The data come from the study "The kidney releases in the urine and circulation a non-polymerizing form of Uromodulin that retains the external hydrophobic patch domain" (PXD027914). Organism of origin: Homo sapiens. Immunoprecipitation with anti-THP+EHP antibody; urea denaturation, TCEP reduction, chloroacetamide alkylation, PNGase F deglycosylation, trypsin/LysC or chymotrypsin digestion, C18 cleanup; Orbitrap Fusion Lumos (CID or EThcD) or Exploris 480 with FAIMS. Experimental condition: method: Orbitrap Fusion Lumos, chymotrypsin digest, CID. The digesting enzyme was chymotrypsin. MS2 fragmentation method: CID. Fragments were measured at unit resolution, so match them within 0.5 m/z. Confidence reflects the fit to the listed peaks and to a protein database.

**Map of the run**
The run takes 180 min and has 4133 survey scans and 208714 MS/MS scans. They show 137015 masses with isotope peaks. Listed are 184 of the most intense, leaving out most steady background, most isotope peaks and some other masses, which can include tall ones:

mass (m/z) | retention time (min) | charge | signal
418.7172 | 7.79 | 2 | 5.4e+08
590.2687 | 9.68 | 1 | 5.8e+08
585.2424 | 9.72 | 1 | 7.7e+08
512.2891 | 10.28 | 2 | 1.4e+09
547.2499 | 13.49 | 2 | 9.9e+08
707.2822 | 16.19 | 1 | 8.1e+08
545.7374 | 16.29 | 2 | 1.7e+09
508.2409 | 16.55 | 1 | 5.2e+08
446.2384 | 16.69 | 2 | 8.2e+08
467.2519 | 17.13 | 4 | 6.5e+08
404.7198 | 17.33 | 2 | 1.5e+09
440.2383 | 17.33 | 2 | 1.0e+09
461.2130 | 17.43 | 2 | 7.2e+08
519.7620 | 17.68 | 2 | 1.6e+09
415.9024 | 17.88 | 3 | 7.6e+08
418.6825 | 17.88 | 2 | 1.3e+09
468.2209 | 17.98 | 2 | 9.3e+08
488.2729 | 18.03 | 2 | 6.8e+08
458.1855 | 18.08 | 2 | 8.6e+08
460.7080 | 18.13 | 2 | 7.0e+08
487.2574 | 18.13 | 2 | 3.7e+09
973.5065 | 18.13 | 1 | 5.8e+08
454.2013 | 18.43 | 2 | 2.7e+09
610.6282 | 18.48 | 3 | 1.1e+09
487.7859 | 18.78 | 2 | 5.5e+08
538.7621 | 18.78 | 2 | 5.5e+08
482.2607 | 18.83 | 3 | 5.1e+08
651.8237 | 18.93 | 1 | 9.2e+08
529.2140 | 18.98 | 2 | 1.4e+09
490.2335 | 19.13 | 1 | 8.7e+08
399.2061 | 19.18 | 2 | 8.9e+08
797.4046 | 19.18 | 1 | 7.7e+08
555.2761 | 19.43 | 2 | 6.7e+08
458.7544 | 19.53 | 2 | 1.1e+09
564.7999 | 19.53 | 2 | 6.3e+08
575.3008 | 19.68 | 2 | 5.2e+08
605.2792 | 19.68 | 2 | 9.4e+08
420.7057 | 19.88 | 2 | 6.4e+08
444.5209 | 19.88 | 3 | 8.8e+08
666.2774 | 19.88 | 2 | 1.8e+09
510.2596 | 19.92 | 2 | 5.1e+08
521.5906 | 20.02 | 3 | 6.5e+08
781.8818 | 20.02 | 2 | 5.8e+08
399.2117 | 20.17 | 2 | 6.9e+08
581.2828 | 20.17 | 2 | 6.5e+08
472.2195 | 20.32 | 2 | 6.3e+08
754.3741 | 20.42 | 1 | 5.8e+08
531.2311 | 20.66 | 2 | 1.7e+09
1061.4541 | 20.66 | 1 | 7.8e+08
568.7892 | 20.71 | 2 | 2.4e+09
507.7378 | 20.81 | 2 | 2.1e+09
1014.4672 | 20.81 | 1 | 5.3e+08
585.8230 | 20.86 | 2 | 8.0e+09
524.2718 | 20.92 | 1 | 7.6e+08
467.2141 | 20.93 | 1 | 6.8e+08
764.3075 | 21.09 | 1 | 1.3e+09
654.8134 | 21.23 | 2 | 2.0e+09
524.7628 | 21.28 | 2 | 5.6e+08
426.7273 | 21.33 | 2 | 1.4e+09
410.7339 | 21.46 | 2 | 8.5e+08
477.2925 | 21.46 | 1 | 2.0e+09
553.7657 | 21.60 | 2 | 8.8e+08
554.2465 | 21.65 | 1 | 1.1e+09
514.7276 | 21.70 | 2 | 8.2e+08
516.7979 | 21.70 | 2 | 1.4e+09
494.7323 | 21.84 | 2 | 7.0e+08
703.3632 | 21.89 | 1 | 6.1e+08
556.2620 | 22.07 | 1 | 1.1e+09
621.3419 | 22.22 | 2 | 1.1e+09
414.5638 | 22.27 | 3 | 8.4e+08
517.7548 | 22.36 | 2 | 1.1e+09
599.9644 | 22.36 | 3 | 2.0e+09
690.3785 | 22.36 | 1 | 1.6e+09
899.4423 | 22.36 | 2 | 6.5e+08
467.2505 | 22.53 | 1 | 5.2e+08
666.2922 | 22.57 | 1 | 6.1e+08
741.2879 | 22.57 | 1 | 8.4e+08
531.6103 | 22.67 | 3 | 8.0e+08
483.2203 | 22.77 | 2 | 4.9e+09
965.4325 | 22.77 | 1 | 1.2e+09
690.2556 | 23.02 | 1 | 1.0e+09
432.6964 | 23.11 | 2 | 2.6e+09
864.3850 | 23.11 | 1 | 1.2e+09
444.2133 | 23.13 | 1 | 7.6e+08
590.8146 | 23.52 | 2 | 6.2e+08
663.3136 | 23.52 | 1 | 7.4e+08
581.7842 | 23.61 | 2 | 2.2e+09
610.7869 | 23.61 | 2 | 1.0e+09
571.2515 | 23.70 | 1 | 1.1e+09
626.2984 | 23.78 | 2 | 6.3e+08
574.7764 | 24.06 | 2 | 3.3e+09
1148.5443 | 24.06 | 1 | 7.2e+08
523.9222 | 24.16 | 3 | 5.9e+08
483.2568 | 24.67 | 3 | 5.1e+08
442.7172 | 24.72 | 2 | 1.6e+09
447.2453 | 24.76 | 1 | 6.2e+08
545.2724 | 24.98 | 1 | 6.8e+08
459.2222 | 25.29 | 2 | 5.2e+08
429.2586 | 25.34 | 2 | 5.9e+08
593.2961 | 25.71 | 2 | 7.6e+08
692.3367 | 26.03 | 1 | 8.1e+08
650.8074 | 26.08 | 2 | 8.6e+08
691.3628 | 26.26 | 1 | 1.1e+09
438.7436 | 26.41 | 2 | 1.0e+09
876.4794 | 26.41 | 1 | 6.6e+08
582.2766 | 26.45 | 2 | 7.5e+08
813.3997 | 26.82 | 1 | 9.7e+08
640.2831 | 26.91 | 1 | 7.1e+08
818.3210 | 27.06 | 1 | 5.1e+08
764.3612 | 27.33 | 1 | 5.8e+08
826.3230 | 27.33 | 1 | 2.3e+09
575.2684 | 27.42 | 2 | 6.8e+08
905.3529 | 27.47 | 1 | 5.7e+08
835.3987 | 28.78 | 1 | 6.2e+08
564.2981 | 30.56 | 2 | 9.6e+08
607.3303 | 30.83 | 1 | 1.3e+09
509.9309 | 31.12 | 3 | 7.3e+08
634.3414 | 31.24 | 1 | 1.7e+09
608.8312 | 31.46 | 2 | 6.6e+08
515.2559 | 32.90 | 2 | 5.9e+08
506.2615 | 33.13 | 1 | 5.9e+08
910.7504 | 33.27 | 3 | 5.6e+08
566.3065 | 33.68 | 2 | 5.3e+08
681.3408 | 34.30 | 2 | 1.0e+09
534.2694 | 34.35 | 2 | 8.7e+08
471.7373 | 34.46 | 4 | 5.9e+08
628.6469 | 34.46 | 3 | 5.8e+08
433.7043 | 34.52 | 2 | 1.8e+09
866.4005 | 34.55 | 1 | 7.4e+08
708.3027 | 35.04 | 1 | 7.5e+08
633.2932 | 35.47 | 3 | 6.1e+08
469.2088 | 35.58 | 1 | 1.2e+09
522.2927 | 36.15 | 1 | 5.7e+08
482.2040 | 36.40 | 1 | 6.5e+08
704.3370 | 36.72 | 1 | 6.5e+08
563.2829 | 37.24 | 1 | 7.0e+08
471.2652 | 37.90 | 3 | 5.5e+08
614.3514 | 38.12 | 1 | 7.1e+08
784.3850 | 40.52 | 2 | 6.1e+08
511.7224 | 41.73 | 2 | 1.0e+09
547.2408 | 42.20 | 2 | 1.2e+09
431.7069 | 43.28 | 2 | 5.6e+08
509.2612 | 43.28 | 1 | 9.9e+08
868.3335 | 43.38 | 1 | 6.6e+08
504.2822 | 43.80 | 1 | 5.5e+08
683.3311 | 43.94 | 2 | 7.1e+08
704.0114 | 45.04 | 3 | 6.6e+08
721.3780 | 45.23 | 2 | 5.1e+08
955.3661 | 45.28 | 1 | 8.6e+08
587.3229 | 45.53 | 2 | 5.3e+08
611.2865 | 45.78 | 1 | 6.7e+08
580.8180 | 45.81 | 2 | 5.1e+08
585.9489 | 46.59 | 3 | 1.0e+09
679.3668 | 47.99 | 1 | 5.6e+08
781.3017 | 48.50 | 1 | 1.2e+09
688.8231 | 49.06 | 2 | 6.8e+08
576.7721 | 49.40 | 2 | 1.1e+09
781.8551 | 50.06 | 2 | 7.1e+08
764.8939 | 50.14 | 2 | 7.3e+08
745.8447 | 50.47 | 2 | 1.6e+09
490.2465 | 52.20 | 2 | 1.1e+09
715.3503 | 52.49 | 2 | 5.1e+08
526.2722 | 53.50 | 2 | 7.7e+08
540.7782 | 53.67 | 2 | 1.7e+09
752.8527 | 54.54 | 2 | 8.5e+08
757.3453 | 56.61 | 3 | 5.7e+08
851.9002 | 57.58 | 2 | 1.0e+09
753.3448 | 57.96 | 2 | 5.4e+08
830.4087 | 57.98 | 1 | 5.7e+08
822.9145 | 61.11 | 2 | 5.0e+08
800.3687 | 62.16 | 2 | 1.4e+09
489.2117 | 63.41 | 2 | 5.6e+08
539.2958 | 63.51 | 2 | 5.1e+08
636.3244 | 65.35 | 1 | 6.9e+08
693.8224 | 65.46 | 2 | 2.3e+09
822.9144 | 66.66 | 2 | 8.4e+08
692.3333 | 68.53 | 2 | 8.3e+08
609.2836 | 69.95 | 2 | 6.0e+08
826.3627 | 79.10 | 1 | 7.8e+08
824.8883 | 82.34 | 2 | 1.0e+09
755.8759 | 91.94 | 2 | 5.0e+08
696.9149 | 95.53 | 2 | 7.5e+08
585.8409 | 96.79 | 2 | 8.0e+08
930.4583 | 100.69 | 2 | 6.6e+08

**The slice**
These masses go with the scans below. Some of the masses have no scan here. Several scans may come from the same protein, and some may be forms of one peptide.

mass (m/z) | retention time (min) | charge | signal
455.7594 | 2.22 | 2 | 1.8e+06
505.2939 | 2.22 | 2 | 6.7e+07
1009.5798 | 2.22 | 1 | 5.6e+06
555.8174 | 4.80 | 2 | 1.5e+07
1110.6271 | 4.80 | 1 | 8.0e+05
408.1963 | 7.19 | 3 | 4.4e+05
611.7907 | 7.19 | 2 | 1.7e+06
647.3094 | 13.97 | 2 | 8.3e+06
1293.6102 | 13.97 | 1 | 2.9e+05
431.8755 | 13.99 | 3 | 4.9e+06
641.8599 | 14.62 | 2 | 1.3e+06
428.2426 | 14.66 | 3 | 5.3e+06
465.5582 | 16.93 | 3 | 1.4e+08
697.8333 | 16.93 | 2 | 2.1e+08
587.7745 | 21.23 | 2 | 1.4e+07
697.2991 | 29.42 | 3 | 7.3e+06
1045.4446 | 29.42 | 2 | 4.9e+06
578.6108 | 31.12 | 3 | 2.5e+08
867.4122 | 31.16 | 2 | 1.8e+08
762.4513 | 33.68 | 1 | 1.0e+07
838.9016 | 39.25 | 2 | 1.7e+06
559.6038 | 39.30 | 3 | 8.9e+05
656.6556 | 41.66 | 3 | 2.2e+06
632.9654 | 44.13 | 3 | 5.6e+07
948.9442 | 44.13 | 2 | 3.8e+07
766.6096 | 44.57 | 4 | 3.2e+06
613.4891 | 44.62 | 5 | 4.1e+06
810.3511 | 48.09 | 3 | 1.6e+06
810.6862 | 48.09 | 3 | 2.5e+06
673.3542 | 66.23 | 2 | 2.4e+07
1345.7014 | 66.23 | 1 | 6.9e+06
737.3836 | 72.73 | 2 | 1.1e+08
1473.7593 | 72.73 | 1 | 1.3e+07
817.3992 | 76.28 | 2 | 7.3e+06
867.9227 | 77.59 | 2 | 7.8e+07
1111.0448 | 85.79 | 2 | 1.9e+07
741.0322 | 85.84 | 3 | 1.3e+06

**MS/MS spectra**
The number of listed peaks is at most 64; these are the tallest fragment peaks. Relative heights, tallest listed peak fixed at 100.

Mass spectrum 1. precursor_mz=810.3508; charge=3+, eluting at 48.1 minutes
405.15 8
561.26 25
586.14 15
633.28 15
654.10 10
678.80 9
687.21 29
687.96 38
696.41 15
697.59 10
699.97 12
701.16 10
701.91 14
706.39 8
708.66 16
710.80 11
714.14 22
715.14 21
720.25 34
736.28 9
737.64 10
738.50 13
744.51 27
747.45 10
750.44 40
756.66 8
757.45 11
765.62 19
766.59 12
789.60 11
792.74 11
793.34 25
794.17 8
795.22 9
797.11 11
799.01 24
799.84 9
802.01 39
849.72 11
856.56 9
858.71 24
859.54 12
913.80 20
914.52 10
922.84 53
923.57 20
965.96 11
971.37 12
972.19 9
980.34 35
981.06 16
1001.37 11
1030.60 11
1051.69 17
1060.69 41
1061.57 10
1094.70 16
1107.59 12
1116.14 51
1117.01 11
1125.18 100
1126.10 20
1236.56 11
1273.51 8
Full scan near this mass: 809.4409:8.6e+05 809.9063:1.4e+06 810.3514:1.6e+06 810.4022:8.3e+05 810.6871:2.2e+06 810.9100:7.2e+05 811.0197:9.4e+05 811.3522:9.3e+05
What each peak is: 586.14 is y4, 714.14 is y5 +Q, 1001.37 is y7 +TW, 1273.51 is y10 +SGK, 765.62 is b14^2+, 858.71 is b15^2+ +W, 922.84 is b16^2+ +Q, 980.34 is b17^2+ +D, 750.44 is b19^3+ or y12^2+
Candidates, best first:
* EIKEGDC(cam)PVQSGKTWQDC(cam)EY: 90%
From: Kininogen-1 (KNG1, P01042)

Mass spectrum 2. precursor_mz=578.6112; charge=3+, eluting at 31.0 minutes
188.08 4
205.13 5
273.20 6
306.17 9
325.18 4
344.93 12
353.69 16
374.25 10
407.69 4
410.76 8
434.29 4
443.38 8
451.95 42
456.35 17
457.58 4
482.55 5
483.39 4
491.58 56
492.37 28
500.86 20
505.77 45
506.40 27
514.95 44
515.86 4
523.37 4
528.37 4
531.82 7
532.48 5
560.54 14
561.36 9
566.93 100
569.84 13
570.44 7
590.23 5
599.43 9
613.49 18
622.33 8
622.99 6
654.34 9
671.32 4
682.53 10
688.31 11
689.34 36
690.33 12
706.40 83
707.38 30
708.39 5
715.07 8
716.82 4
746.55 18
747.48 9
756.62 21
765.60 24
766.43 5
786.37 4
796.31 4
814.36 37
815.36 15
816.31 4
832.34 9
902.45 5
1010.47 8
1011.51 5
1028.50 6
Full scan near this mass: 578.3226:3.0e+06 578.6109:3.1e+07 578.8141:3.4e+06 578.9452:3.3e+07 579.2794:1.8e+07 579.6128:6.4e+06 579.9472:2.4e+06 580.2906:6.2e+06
What each peak is: 205.13 is y1 +W, 306.17 is y2 +T, 434.29 is y3 +K, 491.58 is y4 +G, 706.40 is y6 +QS, 353.69 is y6^2+, 902.45 is y8 +PV, 451.95 is y8^2+, 531.82 is y9^2+ +C(cam), 682.53 is y12^2+ +EGD, 746.55 is y13^2+ +K, 832.34 is b7, 1028.50 is b9 +PV, 514.95 is b9^2+, 622.33 is b11^2+ +QS, 715.07 is b13^2+ +GK, 765.60 is b14^2+ +T, 688.31 is y6-18, 689.34 is y6-17, 654.34 is b6-18, 814.36 is b7-18, 456.35 is b8-18^2+, 1010.47 is b9-18, 505.77 is b9-18^2+, 569.84 is b10-18^2+, 613.49 is b11-18^2+, 756.62 is b14-18^2+, 690.33 is y6-17 isotope, 707.38 is y6 isotope, 815.36 is b7-18 isotope, 1011.51 is b9-18 isotope
Candidates, best first:
* EIKEGDC(cam)PVQSGKTW: 99%
From: Kininogen-1 (KNG1, P01042)

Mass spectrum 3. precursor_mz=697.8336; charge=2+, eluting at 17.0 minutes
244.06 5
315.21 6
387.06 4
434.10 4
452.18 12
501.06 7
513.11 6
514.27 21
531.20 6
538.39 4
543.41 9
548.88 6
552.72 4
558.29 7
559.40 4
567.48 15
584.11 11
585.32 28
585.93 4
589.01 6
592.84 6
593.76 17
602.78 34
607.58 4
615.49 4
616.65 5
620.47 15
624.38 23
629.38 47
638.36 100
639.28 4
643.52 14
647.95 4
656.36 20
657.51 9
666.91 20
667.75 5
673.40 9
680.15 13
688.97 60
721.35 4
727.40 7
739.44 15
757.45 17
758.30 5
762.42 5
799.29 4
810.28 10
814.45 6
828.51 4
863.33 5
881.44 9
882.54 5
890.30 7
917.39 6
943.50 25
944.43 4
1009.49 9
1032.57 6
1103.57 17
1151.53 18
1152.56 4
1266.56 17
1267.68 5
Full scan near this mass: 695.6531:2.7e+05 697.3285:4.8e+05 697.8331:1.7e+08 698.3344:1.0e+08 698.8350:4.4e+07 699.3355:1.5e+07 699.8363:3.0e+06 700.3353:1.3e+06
What each peak is: 452.18 is y4, 810.28 is y8, 881.44 is y9 +A, 1009.49 is y10 +K, 1151.53 is y12 +AA, 1266.56 is y13 +D, 244.06 is b2 +KD, 315.21 is b3 +A, 514.27 is b5 +AK, 585.32 is b6 +A, 656.36 is b7 +A, 757.45 is b8 +T, 814.45 is b9 +G, 943.50 is b10 +E, 1103.57 is b11 +C(cam), 602.78 is b12^2+ +T, 434.10 is y4-18, 721.35 is y7-18, 863.33 is y9-18, 739.44 is b8-18, 629.38 is b13-18^2+, 567.48 is y12-18^2+ or b6-18, 688.97 is p-18^2+, 657.51 is b7 isotope, 758.30 is b8 isotope, 882.54 is y9 isotope, 944.43 is b10 isotope, 1152.56 is y12 isotope, 1267.68 is y13 isotope
Candidates, best first:
* KDAAKAATGEC(cam)TAT: 99%
From: Kininogen-1 (KNG1, P01042)

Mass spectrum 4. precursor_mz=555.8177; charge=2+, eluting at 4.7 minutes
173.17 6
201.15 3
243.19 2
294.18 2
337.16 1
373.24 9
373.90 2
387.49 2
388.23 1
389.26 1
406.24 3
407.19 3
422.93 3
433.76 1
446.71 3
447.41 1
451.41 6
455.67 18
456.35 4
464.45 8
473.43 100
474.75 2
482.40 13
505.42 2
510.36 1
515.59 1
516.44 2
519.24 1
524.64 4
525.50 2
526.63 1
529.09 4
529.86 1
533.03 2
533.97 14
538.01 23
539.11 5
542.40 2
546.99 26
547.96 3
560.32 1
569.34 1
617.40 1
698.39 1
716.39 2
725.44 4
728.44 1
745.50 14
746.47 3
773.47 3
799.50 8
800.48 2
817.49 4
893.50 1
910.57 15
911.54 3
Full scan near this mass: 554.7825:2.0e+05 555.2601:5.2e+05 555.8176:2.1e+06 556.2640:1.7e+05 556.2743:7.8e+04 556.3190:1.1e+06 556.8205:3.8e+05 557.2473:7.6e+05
What each peak is: 482.40 is y4, 725.44 is y6 +RS, 910.57 is y8 +GK, 455.67 is y8^2+, 505.42 is y9^2+ +V, 201.15 is b2 +TV, 542.40 is b5 +GKR, 716.39 is b7 +SS, 817.49 is b8 +T, 473.43 is b9^2+ +K, 799.50 is b8-18, 173.17 is a2, 546.99 is p-18^2+, 911.54 is y8 isotope
Candidates, best first:
* TVGKRSSTKF: 99%
From: Kininogen-1 (KNG1, P01042)

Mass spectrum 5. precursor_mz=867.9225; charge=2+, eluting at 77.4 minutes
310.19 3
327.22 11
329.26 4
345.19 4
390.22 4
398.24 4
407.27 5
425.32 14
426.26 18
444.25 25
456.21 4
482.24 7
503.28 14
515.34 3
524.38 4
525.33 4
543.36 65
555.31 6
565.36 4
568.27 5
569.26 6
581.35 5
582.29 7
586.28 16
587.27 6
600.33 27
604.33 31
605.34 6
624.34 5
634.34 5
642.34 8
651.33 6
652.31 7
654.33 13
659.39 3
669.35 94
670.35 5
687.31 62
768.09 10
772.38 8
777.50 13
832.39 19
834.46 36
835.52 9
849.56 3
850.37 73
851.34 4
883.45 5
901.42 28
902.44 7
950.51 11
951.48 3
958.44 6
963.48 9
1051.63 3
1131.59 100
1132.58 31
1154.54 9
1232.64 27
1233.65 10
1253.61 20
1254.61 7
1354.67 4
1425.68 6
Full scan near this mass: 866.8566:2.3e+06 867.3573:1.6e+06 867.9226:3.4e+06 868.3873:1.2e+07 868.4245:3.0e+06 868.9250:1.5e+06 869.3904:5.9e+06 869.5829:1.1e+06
What each peak is: 310.19 is y2 +QY, 482.24 is y4 +TA, 581.35 is y5 +V, 777.50 is y7 +PV, 834.46 is y8 +G, 963.48 is y9 +E, 1131.59 is y11 +PA, 1232.64 is y12 +T, 390.22 is b3 +TC(cam)Q, 503.28 is b4 +I, 604.33 is b5 +T, 772.38 is b7 +PA, 901.42 is b8 +E, 958.44 is b9 +G, 1154.54 is b11 +PV, 1253.61 is b12 +V, 1354.67 is b13 +T, 1425.68 is b14 +A, 586.28 is b5-18, 883.45 is b8-18, 605.34 is b5 isotope, 835.52 is y8 isotope, 902.44 is b8 isotope, 1132.58 is y11 isotope, 1233.65 is y12 isotope, 1254.61 is b12 isotope
Candidates, best first:
* TC(cam)QITPAEGPVVTAQY: 99%
From: Kininogen-1 (KNG1, P01042)

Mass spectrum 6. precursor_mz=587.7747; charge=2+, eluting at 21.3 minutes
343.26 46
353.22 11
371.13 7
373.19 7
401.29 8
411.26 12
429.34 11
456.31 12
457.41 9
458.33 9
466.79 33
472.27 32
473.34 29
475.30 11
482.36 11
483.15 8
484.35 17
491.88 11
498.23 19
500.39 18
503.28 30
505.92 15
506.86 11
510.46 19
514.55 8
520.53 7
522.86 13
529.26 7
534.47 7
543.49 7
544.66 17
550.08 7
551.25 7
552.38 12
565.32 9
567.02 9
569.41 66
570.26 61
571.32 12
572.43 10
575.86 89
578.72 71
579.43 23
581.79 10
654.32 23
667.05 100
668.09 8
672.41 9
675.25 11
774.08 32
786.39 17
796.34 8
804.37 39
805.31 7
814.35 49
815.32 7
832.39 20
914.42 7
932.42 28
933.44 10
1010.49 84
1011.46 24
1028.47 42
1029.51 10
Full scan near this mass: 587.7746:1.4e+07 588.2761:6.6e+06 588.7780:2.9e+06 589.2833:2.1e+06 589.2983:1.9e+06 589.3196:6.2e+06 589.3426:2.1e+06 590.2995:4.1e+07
Against scan 2, the neutral mass is about 559.28 Da lighter. Shared peaks include scan 2's b7 and b9. Shifted by that mass, divided by the ion's charge: scan 2's y13^2+ to 466.79 (y8^2+ here).
What each peak is: 503.28 is y4, 675.25 is y6 +GD, 804.37 is y7 +E, 932.42 is y8 +K, 466.79 is y8^2+, 371.13 is b3 +EIK, 500.39 is b4 +E, 672.41 is b6 +GD, 832.39 is b7 +C(cam), 1028.47 is b9 +PV, 786.39 is y7-18, 914.42 is y8-18, 353.22 is b3-18, 482.36 is b4-18, 654.32 is b6-18, 814.35 is b7-18, 1010.49 is b9-18, 472.27 is a4, 529.26 is a5, 343.26 is y3 or a3, 578.72 is p-18^2+, 805.31 is y7 isotope, 933.44 is y8 isotope, 1029.51 is b9 isotope
Candidates, best first:
* EIKEGDC(cam)PVQ: 99%
From: Kininogen-1 (KNG1, P01042)

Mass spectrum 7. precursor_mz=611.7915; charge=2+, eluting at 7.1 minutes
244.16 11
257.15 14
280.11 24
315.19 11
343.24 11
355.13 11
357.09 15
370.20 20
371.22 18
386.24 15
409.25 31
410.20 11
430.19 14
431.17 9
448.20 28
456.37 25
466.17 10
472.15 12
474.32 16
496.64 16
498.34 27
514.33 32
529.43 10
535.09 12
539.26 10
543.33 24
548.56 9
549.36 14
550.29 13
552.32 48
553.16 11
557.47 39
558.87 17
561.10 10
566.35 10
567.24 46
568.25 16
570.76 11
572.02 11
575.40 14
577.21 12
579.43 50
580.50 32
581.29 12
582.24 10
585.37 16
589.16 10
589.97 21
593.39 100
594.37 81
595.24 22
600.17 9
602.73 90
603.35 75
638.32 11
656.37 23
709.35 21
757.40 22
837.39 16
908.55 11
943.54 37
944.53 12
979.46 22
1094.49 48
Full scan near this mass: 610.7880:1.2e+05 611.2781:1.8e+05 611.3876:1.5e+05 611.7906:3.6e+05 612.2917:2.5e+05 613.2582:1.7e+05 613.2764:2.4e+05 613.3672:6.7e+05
Compared with scan 3, the neutral mass is about 172.08 Da lighter. Recurring here: scan 3's b2, b3, b5, b6, b7, b8 and b10. Moved by the same mass: scan 3's y4 to 280.11 (y2 here), y9 to 709.35 (y7 here), y10 to 837.39 (y8 here), y12 to 979.46 (y10 here), y13 to 1094.49 (y11 here).
What each peak is: 280.11 is y2 +C(cam)T, 409.25 is y3 +E, 466.17 is y4 +G, 567.24 is y5 +T, 709.35 is y7 +AA, 837.39 is y8 +K, 908.55 is y9 +A, 979.46 is y10 +A, 1094.49 is y11 +D, 244.16 is b2 +KD, 315.19 is b3 +A, 386.24 is b4 +A, 514.33 is b5 +K, 585.37 is b6 +A, 656.37 is b7 +A, 757.40 is b8 +T, 943.54 is b10 +GE, 552.32 is b11^2+ +C(cam), 448.20 is y4-18, 638.32 is y6 or b7-18, 602.73 is p-18^2+, 410.20 is y3 isotope, 568.25 is y5 isotope, 944.53 is b10 isotope
Candidates, best first:
* KDAAKAATGEC(cam)T: 99%
From: Kininogen-1 (KNG1, P01042)

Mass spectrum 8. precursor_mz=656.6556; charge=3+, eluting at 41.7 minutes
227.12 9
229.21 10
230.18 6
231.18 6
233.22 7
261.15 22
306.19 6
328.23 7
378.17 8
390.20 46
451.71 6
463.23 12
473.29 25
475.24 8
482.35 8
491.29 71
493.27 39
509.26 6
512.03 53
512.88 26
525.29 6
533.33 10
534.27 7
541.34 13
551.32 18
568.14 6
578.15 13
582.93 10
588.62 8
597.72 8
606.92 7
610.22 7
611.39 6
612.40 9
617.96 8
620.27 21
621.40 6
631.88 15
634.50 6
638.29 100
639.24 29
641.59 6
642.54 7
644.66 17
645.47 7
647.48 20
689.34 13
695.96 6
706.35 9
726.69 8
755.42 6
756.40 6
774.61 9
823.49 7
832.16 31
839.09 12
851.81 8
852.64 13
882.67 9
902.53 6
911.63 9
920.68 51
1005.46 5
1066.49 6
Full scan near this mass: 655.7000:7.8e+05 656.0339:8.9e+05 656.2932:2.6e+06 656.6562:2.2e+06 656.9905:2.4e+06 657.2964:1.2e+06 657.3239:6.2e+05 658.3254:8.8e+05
Relative to scan 2, the neutral mass is about 234.13 Da heavier. The peaks in common include that scan's y2, y4, y6, y8 and y8^2+. Moved by the same mass, divided by the ion's charge: that scan's b7 to 1066.49 (b9 here), b9^2+ to 631.88 (b11^2+ here), b13^2+ to 832.16 (b15^2+ here), b14^2+ to 882.67 (b16^2+ here).
What each peak is: 306.19 is y2 +TW, 491.29 is y4 +GK, 578.15 is y5 +S, 706.35 is y6 +Q, 902.53 is y8 +PV, 451.71 is y8^2+, 1005.46 is y9 +C, 774.61 is y14^2+, 839.09 is y15^2+ +E, 920.68 is y16^2+ +Y, 482.35 is b8^2+, 1066.49 is b9 +C, 631.88 is b11^2+ +PV, 695.96 is b12^2+ +Q, 493.27 is b13^3+ +S, 832.16 is b15^2+ +GK, 882.67 is b16^2+ +T, 689.34 is y6-17, 911.63 is y16-18^2+
Candidates, best first:
* KYEIKEGDCPVQSGKTW: 99%
From: Kininogen-1 (KNG1, P01042)

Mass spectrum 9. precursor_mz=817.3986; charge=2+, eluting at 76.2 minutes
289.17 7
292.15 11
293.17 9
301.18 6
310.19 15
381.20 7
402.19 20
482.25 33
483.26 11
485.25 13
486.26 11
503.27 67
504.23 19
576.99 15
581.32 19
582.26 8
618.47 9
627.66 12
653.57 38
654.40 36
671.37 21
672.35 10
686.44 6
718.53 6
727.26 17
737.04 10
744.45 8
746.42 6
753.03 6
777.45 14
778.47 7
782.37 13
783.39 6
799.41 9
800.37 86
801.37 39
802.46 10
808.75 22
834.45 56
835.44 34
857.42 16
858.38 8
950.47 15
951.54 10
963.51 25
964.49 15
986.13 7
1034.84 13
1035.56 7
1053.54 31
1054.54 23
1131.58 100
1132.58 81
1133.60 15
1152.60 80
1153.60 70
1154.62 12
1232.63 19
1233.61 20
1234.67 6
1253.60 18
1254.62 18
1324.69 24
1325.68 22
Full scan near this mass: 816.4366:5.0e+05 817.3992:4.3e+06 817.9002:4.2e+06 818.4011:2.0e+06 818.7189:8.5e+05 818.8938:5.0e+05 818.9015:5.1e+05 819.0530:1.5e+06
Compared with scan 5, this peptide measures about 101.05 Da lighter. The peaks in common include scan 5's y2, y4, y5, y7, y8, y9, y11 and y12. Shifted by that mass: that scan's b3 to 289.17 (b2 here), b4 to 402.19 (b3 here), b5 to 503.27 (b4 here), b7 to 671.37 (b6 here), b8 to 800.37 (b7 here).
What each peak is: 310.19 is y2 +QY, 381.20 is y3 +A, 482.25 is y4 +T, 581.32 is y5 +V, 777.45 is y7 +PV, 834.45 is y8 +G, 963.51 is y9 +E, 1131.58 is y11 +PA, 1232.63 is y12 +T, 289.17 is b2 +C(cam)Q, 402.19 is b3 +I, 503.27 is b4 +T, 671.37 is b6 +PA, 800.37 is b7 +E, 857.42 is b8 +G, 1053.54 is b10 +PV, 1152.60 is b11 +V, 1253.60 is b12 +T, 1324.69 is b13 +A, 292.15 is y2-18, 485.25 is b4-18, 782.37 is b7-18, 1035.56 is b10-18, 808.75 is p-18^2+, 483.26 is y4 isotope, 504.23 is b4 isotope, 672.35 is b6 isotope, 778.47 is y7 isotope, 801.37 is b7 isotope, 835.44 is y8 isotope, 858.38 is b8 isotope, 964.49 is y9 isotope, 1054.54 is b10 isotope, 1132.58 is y11 isotope, 1153.60 is b11 isotope, 1325.68 is b13 isotope
Candidates, best first:
* C(cam)QITPAEGPVVTAQY: 99%
From: Kininogen-1 (KNG1, P01042)

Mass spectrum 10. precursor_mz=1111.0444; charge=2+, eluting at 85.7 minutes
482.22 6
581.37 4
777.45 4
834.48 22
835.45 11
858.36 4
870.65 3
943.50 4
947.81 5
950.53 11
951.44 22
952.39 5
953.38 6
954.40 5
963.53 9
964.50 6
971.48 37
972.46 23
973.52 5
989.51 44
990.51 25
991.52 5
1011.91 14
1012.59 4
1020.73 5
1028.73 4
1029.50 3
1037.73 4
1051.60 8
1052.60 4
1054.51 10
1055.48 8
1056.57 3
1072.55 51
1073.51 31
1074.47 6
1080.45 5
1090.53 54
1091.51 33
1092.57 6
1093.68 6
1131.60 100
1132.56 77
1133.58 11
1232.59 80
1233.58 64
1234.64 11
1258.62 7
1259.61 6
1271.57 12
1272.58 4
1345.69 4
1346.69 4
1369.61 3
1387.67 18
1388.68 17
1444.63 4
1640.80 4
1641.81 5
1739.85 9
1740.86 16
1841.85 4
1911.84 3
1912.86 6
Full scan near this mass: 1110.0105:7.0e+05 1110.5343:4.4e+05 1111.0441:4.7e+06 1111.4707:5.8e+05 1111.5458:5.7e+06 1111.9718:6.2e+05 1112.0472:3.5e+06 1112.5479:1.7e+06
Compared with scan 5, this peptide measures about 486.24 Da heavier. Recurring here: scan 5's y4, y5, y7, y8, y9, y11 and y12. Shifted by that mass: that scan's b4 to 989.51 (b9 here), b5 to 1090.53 (b10 here), b7 to 1258.62 (b12 here), b8 to 1387.67 (b13 here), b9 to 1444.63 (b14 here).
What each peak is: 482.22 is y4, 581.37 is y5 +V, 777.45 is y7 +PV, 834.48 is y8 +G, 963.53 is y9 +E, 1131.60 is y11 +PA, 1232.59 is y12 +T, 1345.69 is y13 +I, 989.51 is b9, 1090.53 is b10 +T, 1258.62 is b12 +PA, 1387.67 is b13 +E, 1444.63 is b14 +G, 1640.80 is b16 +PV, 1739.85 is b17 +V, 1911.84 is b19 +TA, 858.36 is b8-18, 971.48 is b9-18, 1072.55 is b10-18, 1369.61 is b13-18, 835.45 is y8 isotope, 964.50 is y9 isotope, 990.51 is b9 isotope, 1073.51 is b10-18 isotope, 1091.51 is b10 isotope, 1132.56 is y11 isotope, 1233.58 is y12 isotope, 1259.61 is b12 isotope, 1346.69 is y13 isotope, 1388.68 is b13 isotope
Candidates, best first:
* SVATQTC(cam)QITPAEGPVVTAQY: 90%
From: Kininogen-1 (KNG1, P01042)

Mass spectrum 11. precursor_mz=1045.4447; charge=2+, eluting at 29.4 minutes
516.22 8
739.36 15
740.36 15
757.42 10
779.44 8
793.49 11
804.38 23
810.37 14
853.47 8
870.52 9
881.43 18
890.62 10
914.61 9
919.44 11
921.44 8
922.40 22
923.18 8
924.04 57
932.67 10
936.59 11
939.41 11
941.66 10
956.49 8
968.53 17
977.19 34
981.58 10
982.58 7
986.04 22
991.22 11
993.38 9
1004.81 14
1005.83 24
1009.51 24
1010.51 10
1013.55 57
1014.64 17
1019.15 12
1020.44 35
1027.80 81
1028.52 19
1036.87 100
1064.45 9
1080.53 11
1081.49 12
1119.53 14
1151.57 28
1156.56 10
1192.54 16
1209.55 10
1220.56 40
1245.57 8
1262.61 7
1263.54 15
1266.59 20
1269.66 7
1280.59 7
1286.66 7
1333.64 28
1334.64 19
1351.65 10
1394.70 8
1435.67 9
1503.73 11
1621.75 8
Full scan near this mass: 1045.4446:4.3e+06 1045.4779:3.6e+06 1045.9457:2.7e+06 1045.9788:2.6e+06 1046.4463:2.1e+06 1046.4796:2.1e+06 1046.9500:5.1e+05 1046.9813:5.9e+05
Against scan 3, the neutral mass is about 695.22 Da heavier. The peaks in common include scan 3's y8, y9, y10, y12 and y13. Shifted by that mass: that scan's b2 to 939.41 (b7 here), b5 to 1209.55 (b10 here), b6 to 1280.59 (b11 here), b7 to 1351.65 (b12 here).
What each peak is: 739.36 is y7, 810.37 is y8 +A, 881.43 is y9 +A, 1009.51 is y10 +K, 1080.53 is y11 +A, 1151.57 is y12 +A, 1266.59 is y13 +D, 1394.70 is y14 +K, 779.44 is y15^2+ +Y, 924.04 is y17^2+ +C(cam)E, 981.58 is y18^2+ +D, 939.41 is b7, 1081.49 is b9 +AA, 1209.55 is b10 +K, 1280.59 is b11 +A, 1351.65 is b12 +A, 986.04 is b18^2+, 516.22 is b4-17, 921.44 is b7-18, 922.40 is b7-17, 993.38 is b8-17, 1064.45 is b9-17, 1192.54 is b10-17, 1262.61 is b11-18, 1263.54 is b11-17, 1333.64 is b12-18, 1435.67 is b13-17, 1621.75 is b15-17, 1036.87 is p-18^2+
Candidates, best first:
* QDC(cam)EYKDAAKAATGEC(cam)TAT: 99%
From: Kininogen-1 (KNG1, P01042)

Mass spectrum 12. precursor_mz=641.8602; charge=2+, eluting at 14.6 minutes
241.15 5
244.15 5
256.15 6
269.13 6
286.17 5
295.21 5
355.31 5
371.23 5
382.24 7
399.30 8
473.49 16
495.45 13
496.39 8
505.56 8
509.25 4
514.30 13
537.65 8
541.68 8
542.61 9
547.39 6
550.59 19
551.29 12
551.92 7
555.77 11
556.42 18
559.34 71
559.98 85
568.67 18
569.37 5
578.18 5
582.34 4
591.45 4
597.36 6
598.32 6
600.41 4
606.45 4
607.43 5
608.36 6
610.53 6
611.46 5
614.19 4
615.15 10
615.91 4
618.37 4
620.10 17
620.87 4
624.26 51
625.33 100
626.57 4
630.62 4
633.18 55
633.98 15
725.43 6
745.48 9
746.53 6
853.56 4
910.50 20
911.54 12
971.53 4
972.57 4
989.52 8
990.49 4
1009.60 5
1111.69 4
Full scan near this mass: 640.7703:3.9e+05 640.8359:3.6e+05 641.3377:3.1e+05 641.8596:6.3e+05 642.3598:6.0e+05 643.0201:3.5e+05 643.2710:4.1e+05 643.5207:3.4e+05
Against scan 4, this peptide measures about 172.09 Da heavier. Shared peaks include scan 4's y6, y8 and y9^2+. Shifted by that mass, divided by the ion's charge: that scan's b8 to 989.52 (b10 here), b9^2+ to 559.34 (b11^2+ here).
What each peak is: 569.37 is y5, 725.43 is y6 +R, 853.56 is y7 +K, 910.50 is y8 +G, 1009.60 is y9 +V, 505.56 is y9^2+, 555.77 is y10^2+ +T, 591.45 is y11^2+ +A, 989.52 is b10, 495.45 is b10^2+, 559.34 is b11^2+ +K, 551.29 is y5-18, 256.15 is b3-18, 355.31 is b4-18, 971.53 is b10-18, 972.57 is b10-17, 633.18 is p-18^2+, 911.54 is y8 isotope, 990.49 is b10 isotope
Candidates, best first:
* TATVGKRSSTKF: 99%
From: Kininogen-1 (KNG1, P01042)

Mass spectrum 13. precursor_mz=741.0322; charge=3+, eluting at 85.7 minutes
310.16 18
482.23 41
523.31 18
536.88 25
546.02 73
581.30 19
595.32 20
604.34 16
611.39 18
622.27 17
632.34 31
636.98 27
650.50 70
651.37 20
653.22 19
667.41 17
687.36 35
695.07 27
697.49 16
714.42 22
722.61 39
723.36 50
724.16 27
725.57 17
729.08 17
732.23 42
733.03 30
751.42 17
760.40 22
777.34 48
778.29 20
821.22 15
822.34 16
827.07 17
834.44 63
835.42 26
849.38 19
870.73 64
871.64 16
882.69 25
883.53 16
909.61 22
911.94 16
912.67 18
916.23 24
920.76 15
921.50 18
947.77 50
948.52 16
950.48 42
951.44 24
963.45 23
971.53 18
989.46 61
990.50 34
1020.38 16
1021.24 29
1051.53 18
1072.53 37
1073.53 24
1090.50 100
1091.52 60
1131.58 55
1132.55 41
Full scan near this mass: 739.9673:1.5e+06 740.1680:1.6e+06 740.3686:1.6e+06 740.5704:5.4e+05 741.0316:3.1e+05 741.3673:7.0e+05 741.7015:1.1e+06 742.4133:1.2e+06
The same neutral mass as scan 10, at another charge and at about the same time. The peaks in common include scan 10's b9, b10, y4, y5, y7, y8, y9 and y11.
What each peak is: 310.16 is y2 +QY, 482.23 is y4 +TA, 581.30 is y5 +V, 777.34 is y7 +PV, 834.44 is y8 +G, 963.45 is y9 +E, 1131.58 is y11 +PA, 989.46 is b9, 1090.50 is b10 +T, 546.02 is b10^2+, 821.22 is b16^2+, 870.73 is b17^2+ +V, 760.40 is y7-17, 971.53 is b9-18, 536.88 is b10-18^2+, 911.94 is b18-18^2+, 778.29 is y7 isotope, 835.42 is y8 isotope, 990.50 is b9 isotope, 1091.52 is b10 isotope, 1132.55 is y11 isotope
Candidates, best first:
* SVATQTC(cam)QITPAEGPVVTAQY: 90%
From: Kininogen-1 (KNG1, P01042)

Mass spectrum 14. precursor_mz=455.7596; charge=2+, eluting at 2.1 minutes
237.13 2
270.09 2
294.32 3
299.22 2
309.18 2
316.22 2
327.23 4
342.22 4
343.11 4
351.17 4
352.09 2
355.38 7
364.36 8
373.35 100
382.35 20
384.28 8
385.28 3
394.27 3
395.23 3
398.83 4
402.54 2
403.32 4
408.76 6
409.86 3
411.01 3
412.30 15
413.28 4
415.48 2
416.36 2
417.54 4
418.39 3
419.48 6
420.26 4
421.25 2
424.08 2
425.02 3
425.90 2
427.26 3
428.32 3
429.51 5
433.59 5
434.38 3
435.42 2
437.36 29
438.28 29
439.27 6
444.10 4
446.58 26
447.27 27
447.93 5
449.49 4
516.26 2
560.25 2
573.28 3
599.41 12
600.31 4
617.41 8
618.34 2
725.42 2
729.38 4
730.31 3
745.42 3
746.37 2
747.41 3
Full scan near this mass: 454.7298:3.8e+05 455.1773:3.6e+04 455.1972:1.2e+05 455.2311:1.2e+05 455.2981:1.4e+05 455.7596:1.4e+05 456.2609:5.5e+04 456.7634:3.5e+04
Against scan 4, the neutral mass is about 200.12 Da lighter. Moved by the same mass, divided by the ion's charge: that scan's b5 to 342.22 (b3 here), b7 to 516.26 (b5 here), b8 to 617.41 (b6 here), b9^2+ to 373.35 (b7^2+ here).
What each peak is: 294.32 is y2 +KF, 342.22 is b3 +GKR, 516.26 is b5 +SS, 617.41 is b6 +T, 745.42 is b7 +K, 373.35 is b7^2+, 412.30 is b4-17, 599.41 is b6-18, 446.58 is p-18^2+, 413.28 is b4-17 isotope, 618.34 is b6 isotope, 746.37 is b7 isotope
Candidates, best first:
* GKRSSTKF: 99%
From: Kininogen-1 (KNG1, P01042)

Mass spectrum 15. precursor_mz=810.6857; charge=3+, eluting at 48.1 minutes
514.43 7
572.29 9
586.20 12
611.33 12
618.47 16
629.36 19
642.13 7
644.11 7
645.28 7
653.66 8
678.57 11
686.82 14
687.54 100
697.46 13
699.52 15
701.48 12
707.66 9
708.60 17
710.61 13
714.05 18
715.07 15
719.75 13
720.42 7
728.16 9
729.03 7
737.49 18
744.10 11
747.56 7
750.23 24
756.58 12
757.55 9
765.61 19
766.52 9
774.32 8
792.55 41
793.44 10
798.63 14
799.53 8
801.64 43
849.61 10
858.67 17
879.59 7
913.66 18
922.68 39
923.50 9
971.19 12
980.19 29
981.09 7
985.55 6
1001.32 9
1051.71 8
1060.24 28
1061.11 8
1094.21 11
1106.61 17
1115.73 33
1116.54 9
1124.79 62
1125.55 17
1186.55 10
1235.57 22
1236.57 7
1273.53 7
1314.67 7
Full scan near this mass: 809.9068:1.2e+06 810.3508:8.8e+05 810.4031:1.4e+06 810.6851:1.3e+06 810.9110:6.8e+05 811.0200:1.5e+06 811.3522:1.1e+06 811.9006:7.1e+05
What each peak is: 586.20 is y4, 714.05 is y5 +Q, 1001.32 is y7 +TW, 1186.55 is y9 +GK, 1273.53 is y10 +S, 701.48 is y11^2+ +Q, 879.59 is y14^2+ +C(cam)PV, 1094.21 is y18^2+, 765.61 is b14^2+, 858.67 is b15^2+ +W, 922.68 is b16^2+ +Q, 980.19 is b17^2+ +D, 1060.24 is b18^2+ +C(cam), 1124.79 is b19^2+ +E, 756.58 is b14-18^2+, 849.61 is b15-18^2+, 913.66 is b16-18^2+, 1115.73 is b19-18^2+
Candidates, best first:
* EIKEGDC(cam)PVQSGKTWQDC(cam)EY picked at isotope +1: 99%
From: Kininogen-1 (KNG1, P01042)

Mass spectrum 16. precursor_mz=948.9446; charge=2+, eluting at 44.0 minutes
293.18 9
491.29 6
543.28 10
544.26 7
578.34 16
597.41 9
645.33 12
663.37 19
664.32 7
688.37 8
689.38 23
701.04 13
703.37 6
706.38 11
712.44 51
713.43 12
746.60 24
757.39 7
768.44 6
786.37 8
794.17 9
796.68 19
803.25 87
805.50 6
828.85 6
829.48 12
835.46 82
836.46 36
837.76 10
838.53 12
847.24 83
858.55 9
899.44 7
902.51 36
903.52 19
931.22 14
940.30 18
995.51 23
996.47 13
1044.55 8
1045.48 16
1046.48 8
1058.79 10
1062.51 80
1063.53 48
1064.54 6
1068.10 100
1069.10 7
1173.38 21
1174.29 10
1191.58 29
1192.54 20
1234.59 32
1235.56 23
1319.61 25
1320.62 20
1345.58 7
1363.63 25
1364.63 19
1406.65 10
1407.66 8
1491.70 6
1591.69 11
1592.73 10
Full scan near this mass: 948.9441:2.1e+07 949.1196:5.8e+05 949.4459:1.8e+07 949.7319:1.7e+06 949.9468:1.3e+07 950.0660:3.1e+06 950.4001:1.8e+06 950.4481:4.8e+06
Against scan 8, this peptide measures about 71.07 Da lighter. Recurring here: that scan's y4, y5, y6 and y8. Shifted by that mass, divided by the ion's charge: that scan's b9 to 995.51 (b8 here), b16^2+ to 847.24 (b15^2+ here), y15^2+ to 803.25 (y14^2+ here).
What each peak is: 491.29 is y4, 578.34 is y5 +S, 706.38 is y6 +Q, 805.50 is y7 +V, 902.51 is y8 +P, 1062.51 is y9 +C(cam), 1234.59 is y11 +GD, 1363.63 is y12 +E, 1491.70 is y13 +K, 746.60 is y13^2+, 803.25 is y14^2+ +I, 293.18 is b2 +YE, 663.37 is b5 +IKE, 835.46 is b7 +GD, 995.51 is b8 +C(cam), 1191.58 is b10 +PV, 1319.61 is b11 +Q, 1406.65 is b12 +S, 1591.69 is b14 +GK, 847.24 is b15^2+ +T, 688.37 is y6-18, 689.38 is y6-17, 1044.55 is y9-18, 1045.48 is y9-17, 1345.58 is y12-18, 858.55 is y15-18^2+, 645.33 is b5-18, 703.37 is b6-17, 940.30 is p-18^2+, 664.32 is b5 isotope, 836.46 is b7 isotope, 903.52 is y8 isotope, 996.47 is b8 isotope, 1046.48 is y9-17 isotope, 1063.53 is y9 isotope, 1192.54 is b10 isotope, 1235.56 is y11 isotope, 1320.62 is b11 isotope, 1364.63 is y12 isotope, 1407.66 is b12 isotope, 1592.73 is b14 isotope
Candidates, best first:
* YEIKEGDC(cam)PVQSGKTW: 99%
From: Kininogen-1 (KNG1, P01042)

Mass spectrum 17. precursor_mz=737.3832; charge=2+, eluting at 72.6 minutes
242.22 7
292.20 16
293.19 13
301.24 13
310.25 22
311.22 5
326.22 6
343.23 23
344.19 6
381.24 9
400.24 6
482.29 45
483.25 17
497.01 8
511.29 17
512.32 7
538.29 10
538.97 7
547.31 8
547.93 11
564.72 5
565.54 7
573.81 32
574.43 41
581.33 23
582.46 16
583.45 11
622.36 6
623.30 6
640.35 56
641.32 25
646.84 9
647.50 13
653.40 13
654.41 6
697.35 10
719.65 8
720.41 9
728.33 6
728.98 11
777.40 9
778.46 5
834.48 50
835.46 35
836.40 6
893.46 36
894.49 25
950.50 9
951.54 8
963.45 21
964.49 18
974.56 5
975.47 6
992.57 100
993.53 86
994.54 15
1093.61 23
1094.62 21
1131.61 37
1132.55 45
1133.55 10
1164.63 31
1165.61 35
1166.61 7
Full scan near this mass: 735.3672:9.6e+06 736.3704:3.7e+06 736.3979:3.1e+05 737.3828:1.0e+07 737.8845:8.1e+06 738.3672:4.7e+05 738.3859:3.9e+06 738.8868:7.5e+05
Relative to scan 9, this peptide measures about 160.03 Da lighter. Recurring here: that scan's y2, y3, y4, y5, y7, y8, y9 and y11. Moved by the same mass: scan 9's b3 to 242.22 (b2 here), b4 to 343.23 (b3 here), b6 to 511.29 (b5 here), b7 to 640.35 (b6 here), b8 to 697.35 (b7 here).
What each peak is: 310.25 is y2 +QY, 381.24 is y3 +A, 482.29 is y4 +T, 581.33 is y5 +V, 777.40 is y7 +PV, 834.48 is y8 +G, 963.45 is y9 +E, 1131.61 is y11 +PA, 242.22 is b2 +QI, 343.23 is b3 +T, 511.29 is b5 +PA, 640.35 is b6 +E, 697.35 is b7 +G, 893.46 is b9 +PV, 992.57 is b10 +V, 1093.61 is b11 +T, 1164.63 is b12 +A, 292.20 is y2-18, 326.22 is b3-17, 622.36 is b6-18, 623.30 is b6-17, 974.56 is b10-18, 975.47 is b10-17, 728.33 is p-18^2+, 483.25 is y4 isotope, 512.32 is b5 isotope, 641.32 is b6 isotope, 778.46 is y7 isotope, 835.46 is y8 isotope, 894.49 is b9 isotope
Candidates, best first:
* QITPAEGPVVTAQY: 98%
From: Kininogen-1 (KNG1, P01042)

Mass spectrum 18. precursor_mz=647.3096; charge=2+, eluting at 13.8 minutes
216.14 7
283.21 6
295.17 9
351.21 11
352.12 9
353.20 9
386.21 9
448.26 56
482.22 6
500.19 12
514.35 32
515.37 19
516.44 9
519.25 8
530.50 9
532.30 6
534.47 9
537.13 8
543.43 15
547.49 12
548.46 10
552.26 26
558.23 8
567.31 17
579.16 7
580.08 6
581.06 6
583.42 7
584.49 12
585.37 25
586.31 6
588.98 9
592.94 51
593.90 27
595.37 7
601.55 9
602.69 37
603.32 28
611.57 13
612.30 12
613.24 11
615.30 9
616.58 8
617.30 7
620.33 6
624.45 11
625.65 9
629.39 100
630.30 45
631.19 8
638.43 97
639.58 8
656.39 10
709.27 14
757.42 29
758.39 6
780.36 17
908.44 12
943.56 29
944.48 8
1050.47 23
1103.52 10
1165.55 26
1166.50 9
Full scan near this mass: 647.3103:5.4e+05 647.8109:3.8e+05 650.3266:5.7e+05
Against scan 7, the neutral mass is about 71.04 Da heavier. Recurring here: scan 7's b4, b5, b6, b7, b8 and b10. Shifted by that mass: that scan's y2 to 351.21 (y3 here), y4 to 537.13 (y5 here), y7 to 780.36 (y8 here), y8 to 908.44 (y9 here), y10 to 1050.47 (y11 here).
What each peak is: 351.21 is y3 +C(cam)TA, 537.13 is y5 +GE, 709.27 is y7 +AT, 780.36 is y8 +A, 908.44 is y9 +K, 1050.47 is y11 +AA, 1165.55 is y12 +D, 583.42 is y12^2+, 386.21 is b4, 514.35 is b5 +K, 585.37 is b6 +A, 656.39 is b7 +A, 757.42 is b8 +T, 943.56 is b10 +GE, 1103.52 is b11 +C(cam), 602.69 is b12^2+ +T, 519.25 is y5-18, 620.33 is y6-18, 567.31 is b6-18, 216.14 is a2, 638.43 is p-18^2+, 586.31 is b6 isotope, 758.39 is b8 isotope, 944.48 is b10 isotope, 1166.50 is y12 isotope
Candidates, best first:
* KDAAKAATGEC(cam)TA: 99%
From: Kininogen-1 (KNG1, P01042)

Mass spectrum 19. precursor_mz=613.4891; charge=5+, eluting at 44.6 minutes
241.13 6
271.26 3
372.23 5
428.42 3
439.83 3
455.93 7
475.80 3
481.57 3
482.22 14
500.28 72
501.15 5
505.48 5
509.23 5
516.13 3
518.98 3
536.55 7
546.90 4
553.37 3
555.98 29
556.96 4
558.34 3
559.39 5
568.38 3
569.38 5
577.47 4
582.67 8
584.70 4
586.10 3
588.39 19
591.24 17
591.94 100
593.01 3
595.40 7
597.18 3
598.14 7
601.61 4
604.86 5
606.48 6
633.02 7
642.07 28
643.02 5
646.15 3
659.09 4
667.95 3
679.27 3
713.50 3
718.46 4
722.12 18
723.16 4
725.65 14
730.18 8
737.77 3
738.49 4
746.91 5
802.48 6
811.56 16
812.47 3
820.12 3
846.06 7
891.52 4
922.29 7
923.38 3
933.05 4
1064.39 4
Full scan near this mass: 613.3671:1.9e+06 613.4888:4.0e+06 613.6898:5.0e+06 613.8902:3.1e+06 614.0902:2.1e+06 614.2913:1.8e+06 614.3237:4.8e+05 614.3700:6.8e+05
Against scan 12, this peptide measures about 1780.70 Da heavier. Recurring here: scan 12's y5, y6, y10^2+ and y11^2+.
What each peak is: 482.22 is y4, 569.38 is y5 +S, 725.65 is y6 +R, 555.98 is y10^2+, 591.24 is y11^2+ +A, 642.07 is y12^2+ +T, 722.12 is y13^2+ +C(cam), 516.13 is b4, 679.27 is b5 +Y, 922.29 is b7 +KD, 1064.39 is b9 +AA, 811.56 is b15^2+, 923.38 is b7 isotope
Candidates, best first:
* (pyro)-QDC(cam)EYKDAAKAATGEC(cam)TATVGKRSSTKF: 99%
From: Kininogen-1 (KNG1, P01042)

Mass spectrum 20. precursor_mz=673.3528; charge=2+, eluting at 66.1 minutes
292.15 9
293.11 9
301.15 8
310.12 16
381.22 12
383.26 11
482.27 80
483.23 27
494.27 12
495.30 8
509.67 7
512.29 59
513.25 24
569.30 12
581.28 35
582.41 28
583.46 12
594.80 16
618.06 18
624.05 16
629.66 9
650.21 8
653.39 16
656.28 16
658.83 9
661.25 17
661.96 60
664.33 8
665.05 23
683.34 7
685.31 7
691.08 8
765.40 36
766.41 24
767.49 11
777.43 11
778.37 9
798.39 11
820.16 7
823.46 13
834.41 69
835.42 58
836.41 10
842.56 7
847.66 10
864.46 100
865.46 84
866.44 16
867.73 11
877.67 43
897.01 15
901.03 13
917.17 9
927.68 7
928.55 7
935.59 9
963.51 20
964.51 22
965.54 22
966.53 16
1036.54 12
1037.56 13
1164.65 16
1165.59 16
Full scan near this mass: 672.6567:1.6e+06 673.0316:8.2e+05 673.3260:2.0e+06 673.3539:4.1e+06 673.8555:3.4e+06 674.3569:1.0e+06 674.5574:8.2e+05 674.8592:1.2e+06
Relative to scan 17, the neutral mass is about 128.06 Da lighter. Shared peaks include that scan's y2, y3, y4, y5, y7, y8 and y9. Shifted by that mass: scan 17's b5 to 383.26 (b4 here), b6 to 512.29 (b5 here), b7 to 569.30 (b6 here), b9 to 765.40 (b8 here), b10 to 864.46 (b9 here).
What each peak is: 310.12 is y2 +QY, 381.22 is y3 +A, 482.27 is y4 +T, 581.28 is y5 +V, 777.43 is y7 +PV, 834.41 is y8 +G, 963.51 is y9 +E, 383.26 is b4, 512.29 is b5 +E, 569.30 is b6 +G, 765.40 is b8 +PV, 864.46 is b9 +V, 1036.54 is b11 +TA, 1164.65 is b12 +Q, 292.15 is y2-18, 293.11 is y2-17, 494.27 is b5-18, 664.33 is p-18^2+, 483.23 is y4 isotope, 513.25 is b5 isotope
Candidates, best first:
* ITPAEGPVVTAQY: 99%
From: Kininogen-1 (KNG1, P01042)

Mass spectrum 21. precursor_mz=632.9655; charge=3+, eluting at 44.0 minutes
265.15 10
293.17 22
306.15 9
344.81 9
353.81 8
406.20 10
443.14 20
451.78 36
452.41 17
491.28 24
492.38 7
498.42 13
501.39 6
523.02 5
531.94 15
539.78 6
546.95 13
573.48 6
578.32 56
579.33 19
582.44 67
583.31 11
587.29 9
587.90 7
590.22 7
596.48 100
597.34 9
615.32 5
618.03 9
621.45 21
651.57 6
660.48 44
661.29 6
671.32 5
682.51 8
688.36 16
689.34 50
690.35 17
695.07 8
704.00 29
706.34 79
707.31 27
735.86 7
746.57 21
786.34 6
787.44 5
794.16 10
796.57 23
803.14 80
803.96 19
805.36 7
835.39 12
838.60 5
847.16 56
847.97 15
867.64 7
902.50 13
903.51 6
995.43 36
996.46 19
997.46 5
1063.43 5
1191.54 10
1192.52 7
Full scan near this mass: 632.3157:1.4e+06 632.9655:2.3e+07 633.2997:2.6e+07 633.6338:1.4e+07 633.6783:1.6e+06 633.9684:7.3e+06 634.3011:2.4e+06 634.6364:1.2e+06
Same neutral mass as scan 16, at another charge and at about the same time. The peaks in common include that scan's b15^2+, y4, y5, y6, y7, y8, y13^2+ and y14^2+.
What each peak is: 306.15 is y2 +TW, 491.28 is y4 +GK, 578.32 is y5 +S, 706.34 is y6 +Q, 353.81 is y6^2+, 805.36 is y7 +V, 902.50 is y8 +P, 451.78 is y8^2+, 531.94 is y9^2+ +C(cam), 618.03 is y11^2+ +GD, 682.51 is y12^2+ +E, 746.57 is y13^2+ +K, 803.14 is y14^2+ +I, 867.64 is y15^2+ +E, 293.17 is b2 +YE, 406.20 is b3 +I, 835.39 is b7, 995.43 is b8 +C(cam), 498.42 is b8^2+, 546.95 is b9^2+ +P, 1191.54 is b10 +V, 596.48 is b10^2+, 660.48 is b11^2+ +Q, 704.00 is b12^2+ +S, 796.57 is b14^2+ +GK, 847.16 is b15^2+ +T, 688.36 is y6-18, 689.34 is y6-17, 587.29 is b10-18^2+, 695.07 is b12-18^2+, 265.15 is a2, 492.38 is y4 isotope, 579.33 is y5 isotope, 690.35 is y6-17 isotope, 707.31 is y6 isotope, 903.51 is y8 isotope, 996.46 is b8 isotope, 1192.52 is b10 isotope
Candidates, best first:
* YEIKEGDC(cam)PVQSGKTW: 99%
From: Kininogen-1 (KNG1, P01042)

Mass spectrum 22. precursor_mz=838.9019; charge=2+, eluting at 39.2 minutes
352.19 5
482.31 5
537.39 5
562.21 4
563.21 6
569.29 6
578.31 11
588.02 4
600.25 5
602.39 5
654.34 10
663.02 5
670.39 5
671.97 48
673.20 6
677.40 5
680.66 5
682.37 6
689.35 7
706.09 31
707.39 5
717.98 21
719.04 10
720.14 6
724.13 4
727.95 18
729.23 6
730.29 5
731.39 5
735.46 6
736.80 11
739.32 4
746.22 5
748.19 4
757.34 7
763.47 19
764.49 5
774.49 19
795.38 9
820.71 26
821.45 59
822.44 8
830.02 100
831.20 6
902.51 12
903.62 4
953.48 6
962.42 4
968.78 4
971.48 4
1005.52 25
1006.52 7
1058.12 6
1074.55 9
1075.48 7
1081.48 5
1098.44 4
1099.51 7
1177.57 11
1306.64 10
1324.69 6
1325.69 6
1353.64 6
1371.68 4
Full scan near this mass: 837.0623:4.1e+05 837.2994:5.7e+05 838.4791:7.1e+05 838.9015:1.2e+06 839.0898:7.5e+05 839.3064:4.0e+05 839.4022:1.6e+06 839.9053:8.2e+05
Against scan 2, the neutral mass is about 57.02 Da lighter. Shared peaks include scan 2's y8. Shifted by that mass, divided by the ion's charge: that scan's b9 to 971.48, b14^2+ to 736.80, y13^2+ to 717.98.
What each peak is: 578.31 is y5, 902.51 is y8 +PVQ, 1005.52 is y9 +C, 1177.57 is y11 +GD, 1306.64 is y12 +E, 717.98 is y13^2+ +K, 774.49 is y14^2+ +I, 971.48 is b9, 1099.51 is b10 +Q, 1371.68 is b13 +SGK, 736.80 is b14^2+ +T, 689.35 is y6-17, 482.31 is b4-18, 654.34 is b6-18, 757.34 is b7-18, 953.48 is b9-18, 1081.48 is b10-18, 1353.64 is b13-18, 727.95 is b14-18^2+, 830.02 is p-18^2+, 903.62 is y8 isotope, 1006.52 is y9 isotope
Candidates, best first:
* EIKEGDCPVQSGKTW: 99%
From: Kininogen-1 (KNG1, P01042)

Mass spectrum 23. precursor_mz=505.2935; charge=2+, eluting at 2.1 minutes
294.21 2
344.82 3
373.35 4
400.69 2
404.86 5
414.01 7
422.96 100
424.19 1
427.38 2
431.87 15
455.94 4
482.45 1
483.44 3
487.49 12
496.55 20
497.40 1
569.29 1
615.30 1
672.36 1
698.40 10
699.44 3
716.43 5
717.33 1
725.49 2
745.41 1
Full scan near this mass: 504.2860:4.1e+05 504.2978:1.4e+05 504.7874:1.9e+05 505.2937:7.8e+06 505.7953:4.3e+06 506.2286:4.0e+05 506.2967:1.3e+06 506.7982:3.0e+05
Relative to scan 14, this peptide measures about 99.07 Da heavier. The two peak together, so the shorter may have broken off the longer in the ion source. Recurring here: that scan's y2. Moved by the same mass, divided by the ion's charge: scan 14's b6 to 716.43 (b7 here), b7^2+ to 422.96 (b8^2+ here).
What each peak is: 294.21 is y2 +KF, 427.38 is y7^2+, 455.94 is y8^2+ +G, 716.43 is b7, 422.96 is b8^2+ +K, 698.40 is b7-18, 496.55 is p-18^2+, 717.33 is b7 isotope
Candidates, best first:
* VGKRSSTKF: 99%
From: Kininogen-1 (KNG1, P01042)

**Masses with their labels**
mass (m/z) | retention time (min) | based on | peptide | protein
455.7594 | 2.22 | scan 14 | GKRSSTKF | KNG1
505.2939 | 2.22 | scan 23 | VGKRSSTKF | KNG1
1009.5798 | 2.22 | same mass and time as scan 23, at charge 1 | VGKRSSTKF | KNG1
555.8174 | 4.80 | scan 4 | TVGKRSSTKF | KNG1
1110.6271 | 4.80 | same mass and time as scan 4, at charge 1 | TVGKRSSTKF | KNG1
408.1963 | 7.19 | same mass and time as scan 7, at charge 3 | KDAAKAATGEC(cam)T | KNG1
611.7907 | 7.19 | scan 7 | KDAAKAATGEC(cam)T | KNG1
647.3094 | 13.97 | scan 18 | KDAAKAATGEC(cam)TA | KNG1
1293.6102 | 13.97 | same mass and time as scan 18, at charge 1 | KDAAKAATGEC(cam)TA | KNG1
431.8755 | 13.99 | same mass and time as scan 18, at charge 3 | KDAAKAATGEC(cam)TA | KNG1
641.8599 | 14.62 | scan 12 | TATVGKRSSTKF | KNG1
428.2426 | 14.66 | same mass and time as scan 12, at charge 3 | TATVGKRSSTKF | KNG1
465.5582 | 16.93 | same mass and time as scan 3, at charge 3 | KDAAKAATGEC(cam)TAT | KNG1
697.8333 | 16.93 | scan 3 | KDAAKAATGEC(cam)TAT | KNG1
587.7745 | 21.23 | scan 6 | EIKEGDC(cam)PVQ | KNG1
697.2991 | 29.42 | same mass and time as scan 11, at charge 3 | QDC(cam)EYKDAAKAATGEC(cam)TAT | KNG1
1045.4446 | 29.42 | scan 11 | QDC(cam)EYKDAAKAATGEC(cam)TAT | KNG1
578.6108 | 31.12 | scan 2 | EIKEGDC(cam)PVQSGKTW | KNG1
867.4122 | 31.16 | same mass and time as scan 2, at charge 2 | EIKEGDC(cam)PVQSGKTW | KNG1
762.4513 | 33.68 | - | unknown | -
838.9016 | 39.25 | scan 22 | EIKEGDCPVQSGKTW | KNG1
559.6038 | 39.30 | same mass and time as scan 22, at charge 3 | EIKEGDCPVQSGKTW | KNG1
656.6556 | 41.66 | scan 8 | KYEIKEGDCPVQSGKTW | KNG1
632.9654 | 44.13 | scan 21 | YEIKEGDC(cam)PVQSGKTW | KNG1
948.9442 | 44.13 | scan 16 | YEIKEGDC(cam)PVQSGKTW | KNG1
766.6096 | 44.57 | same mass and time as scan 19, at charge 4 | (pyro)-QDC(cam)EYKDAAKAATGEC(cam)TATVGKRSSTKF | KNG1
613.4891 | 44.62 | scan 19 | (pyro)-QDC(cam)EYKDAAKAATGEC(cam)TATVGKRSSTKF | KNG1
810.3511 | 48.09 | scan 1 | EIKEGDC(cam)PVQSGKTWQDC(cam)EY | KNG1
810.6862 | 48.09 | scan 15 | EIKEGDC(cam)PVQSGKTWQDC(cam)EY picked at isotope +1 | KNG1
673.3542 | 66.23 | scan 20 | ITPAEGPVVTAQY | KNG1
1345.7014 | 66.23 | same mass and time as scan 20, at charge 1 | ITPAEGPVVTAQY | KNG1
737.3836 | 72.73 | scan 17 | QITPAEGPVVTAQY | KNG1
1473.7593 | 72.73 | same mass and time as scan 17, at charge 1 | QITPAEGPVVTAQY | KNG1
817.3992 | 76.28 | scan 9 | C(cam)QITPAEGPVVTAQY | KNG1
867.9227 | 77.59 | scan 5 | TC(cam)QITPAEGPVVTAQY | KNG1
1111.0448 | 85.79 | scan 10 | SVATQTC(cam)QITPAEGPVVTAQY | KNG1
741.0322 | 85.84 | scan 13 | SVATQTC(cam)QITPAEGPVVTAQY | KNG1

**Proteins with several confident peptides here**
- Scans 1, 2, 3, 4, 5, 6, 7, 8, 9, 10, 11, 12, 13, 14, 15, 16, 17, 18, 19, 20, 21, 22 and 23: 19 peptides of Kininogen-1 (KNG1, P01042). These scans cover residues 75-140 of its 644 residues.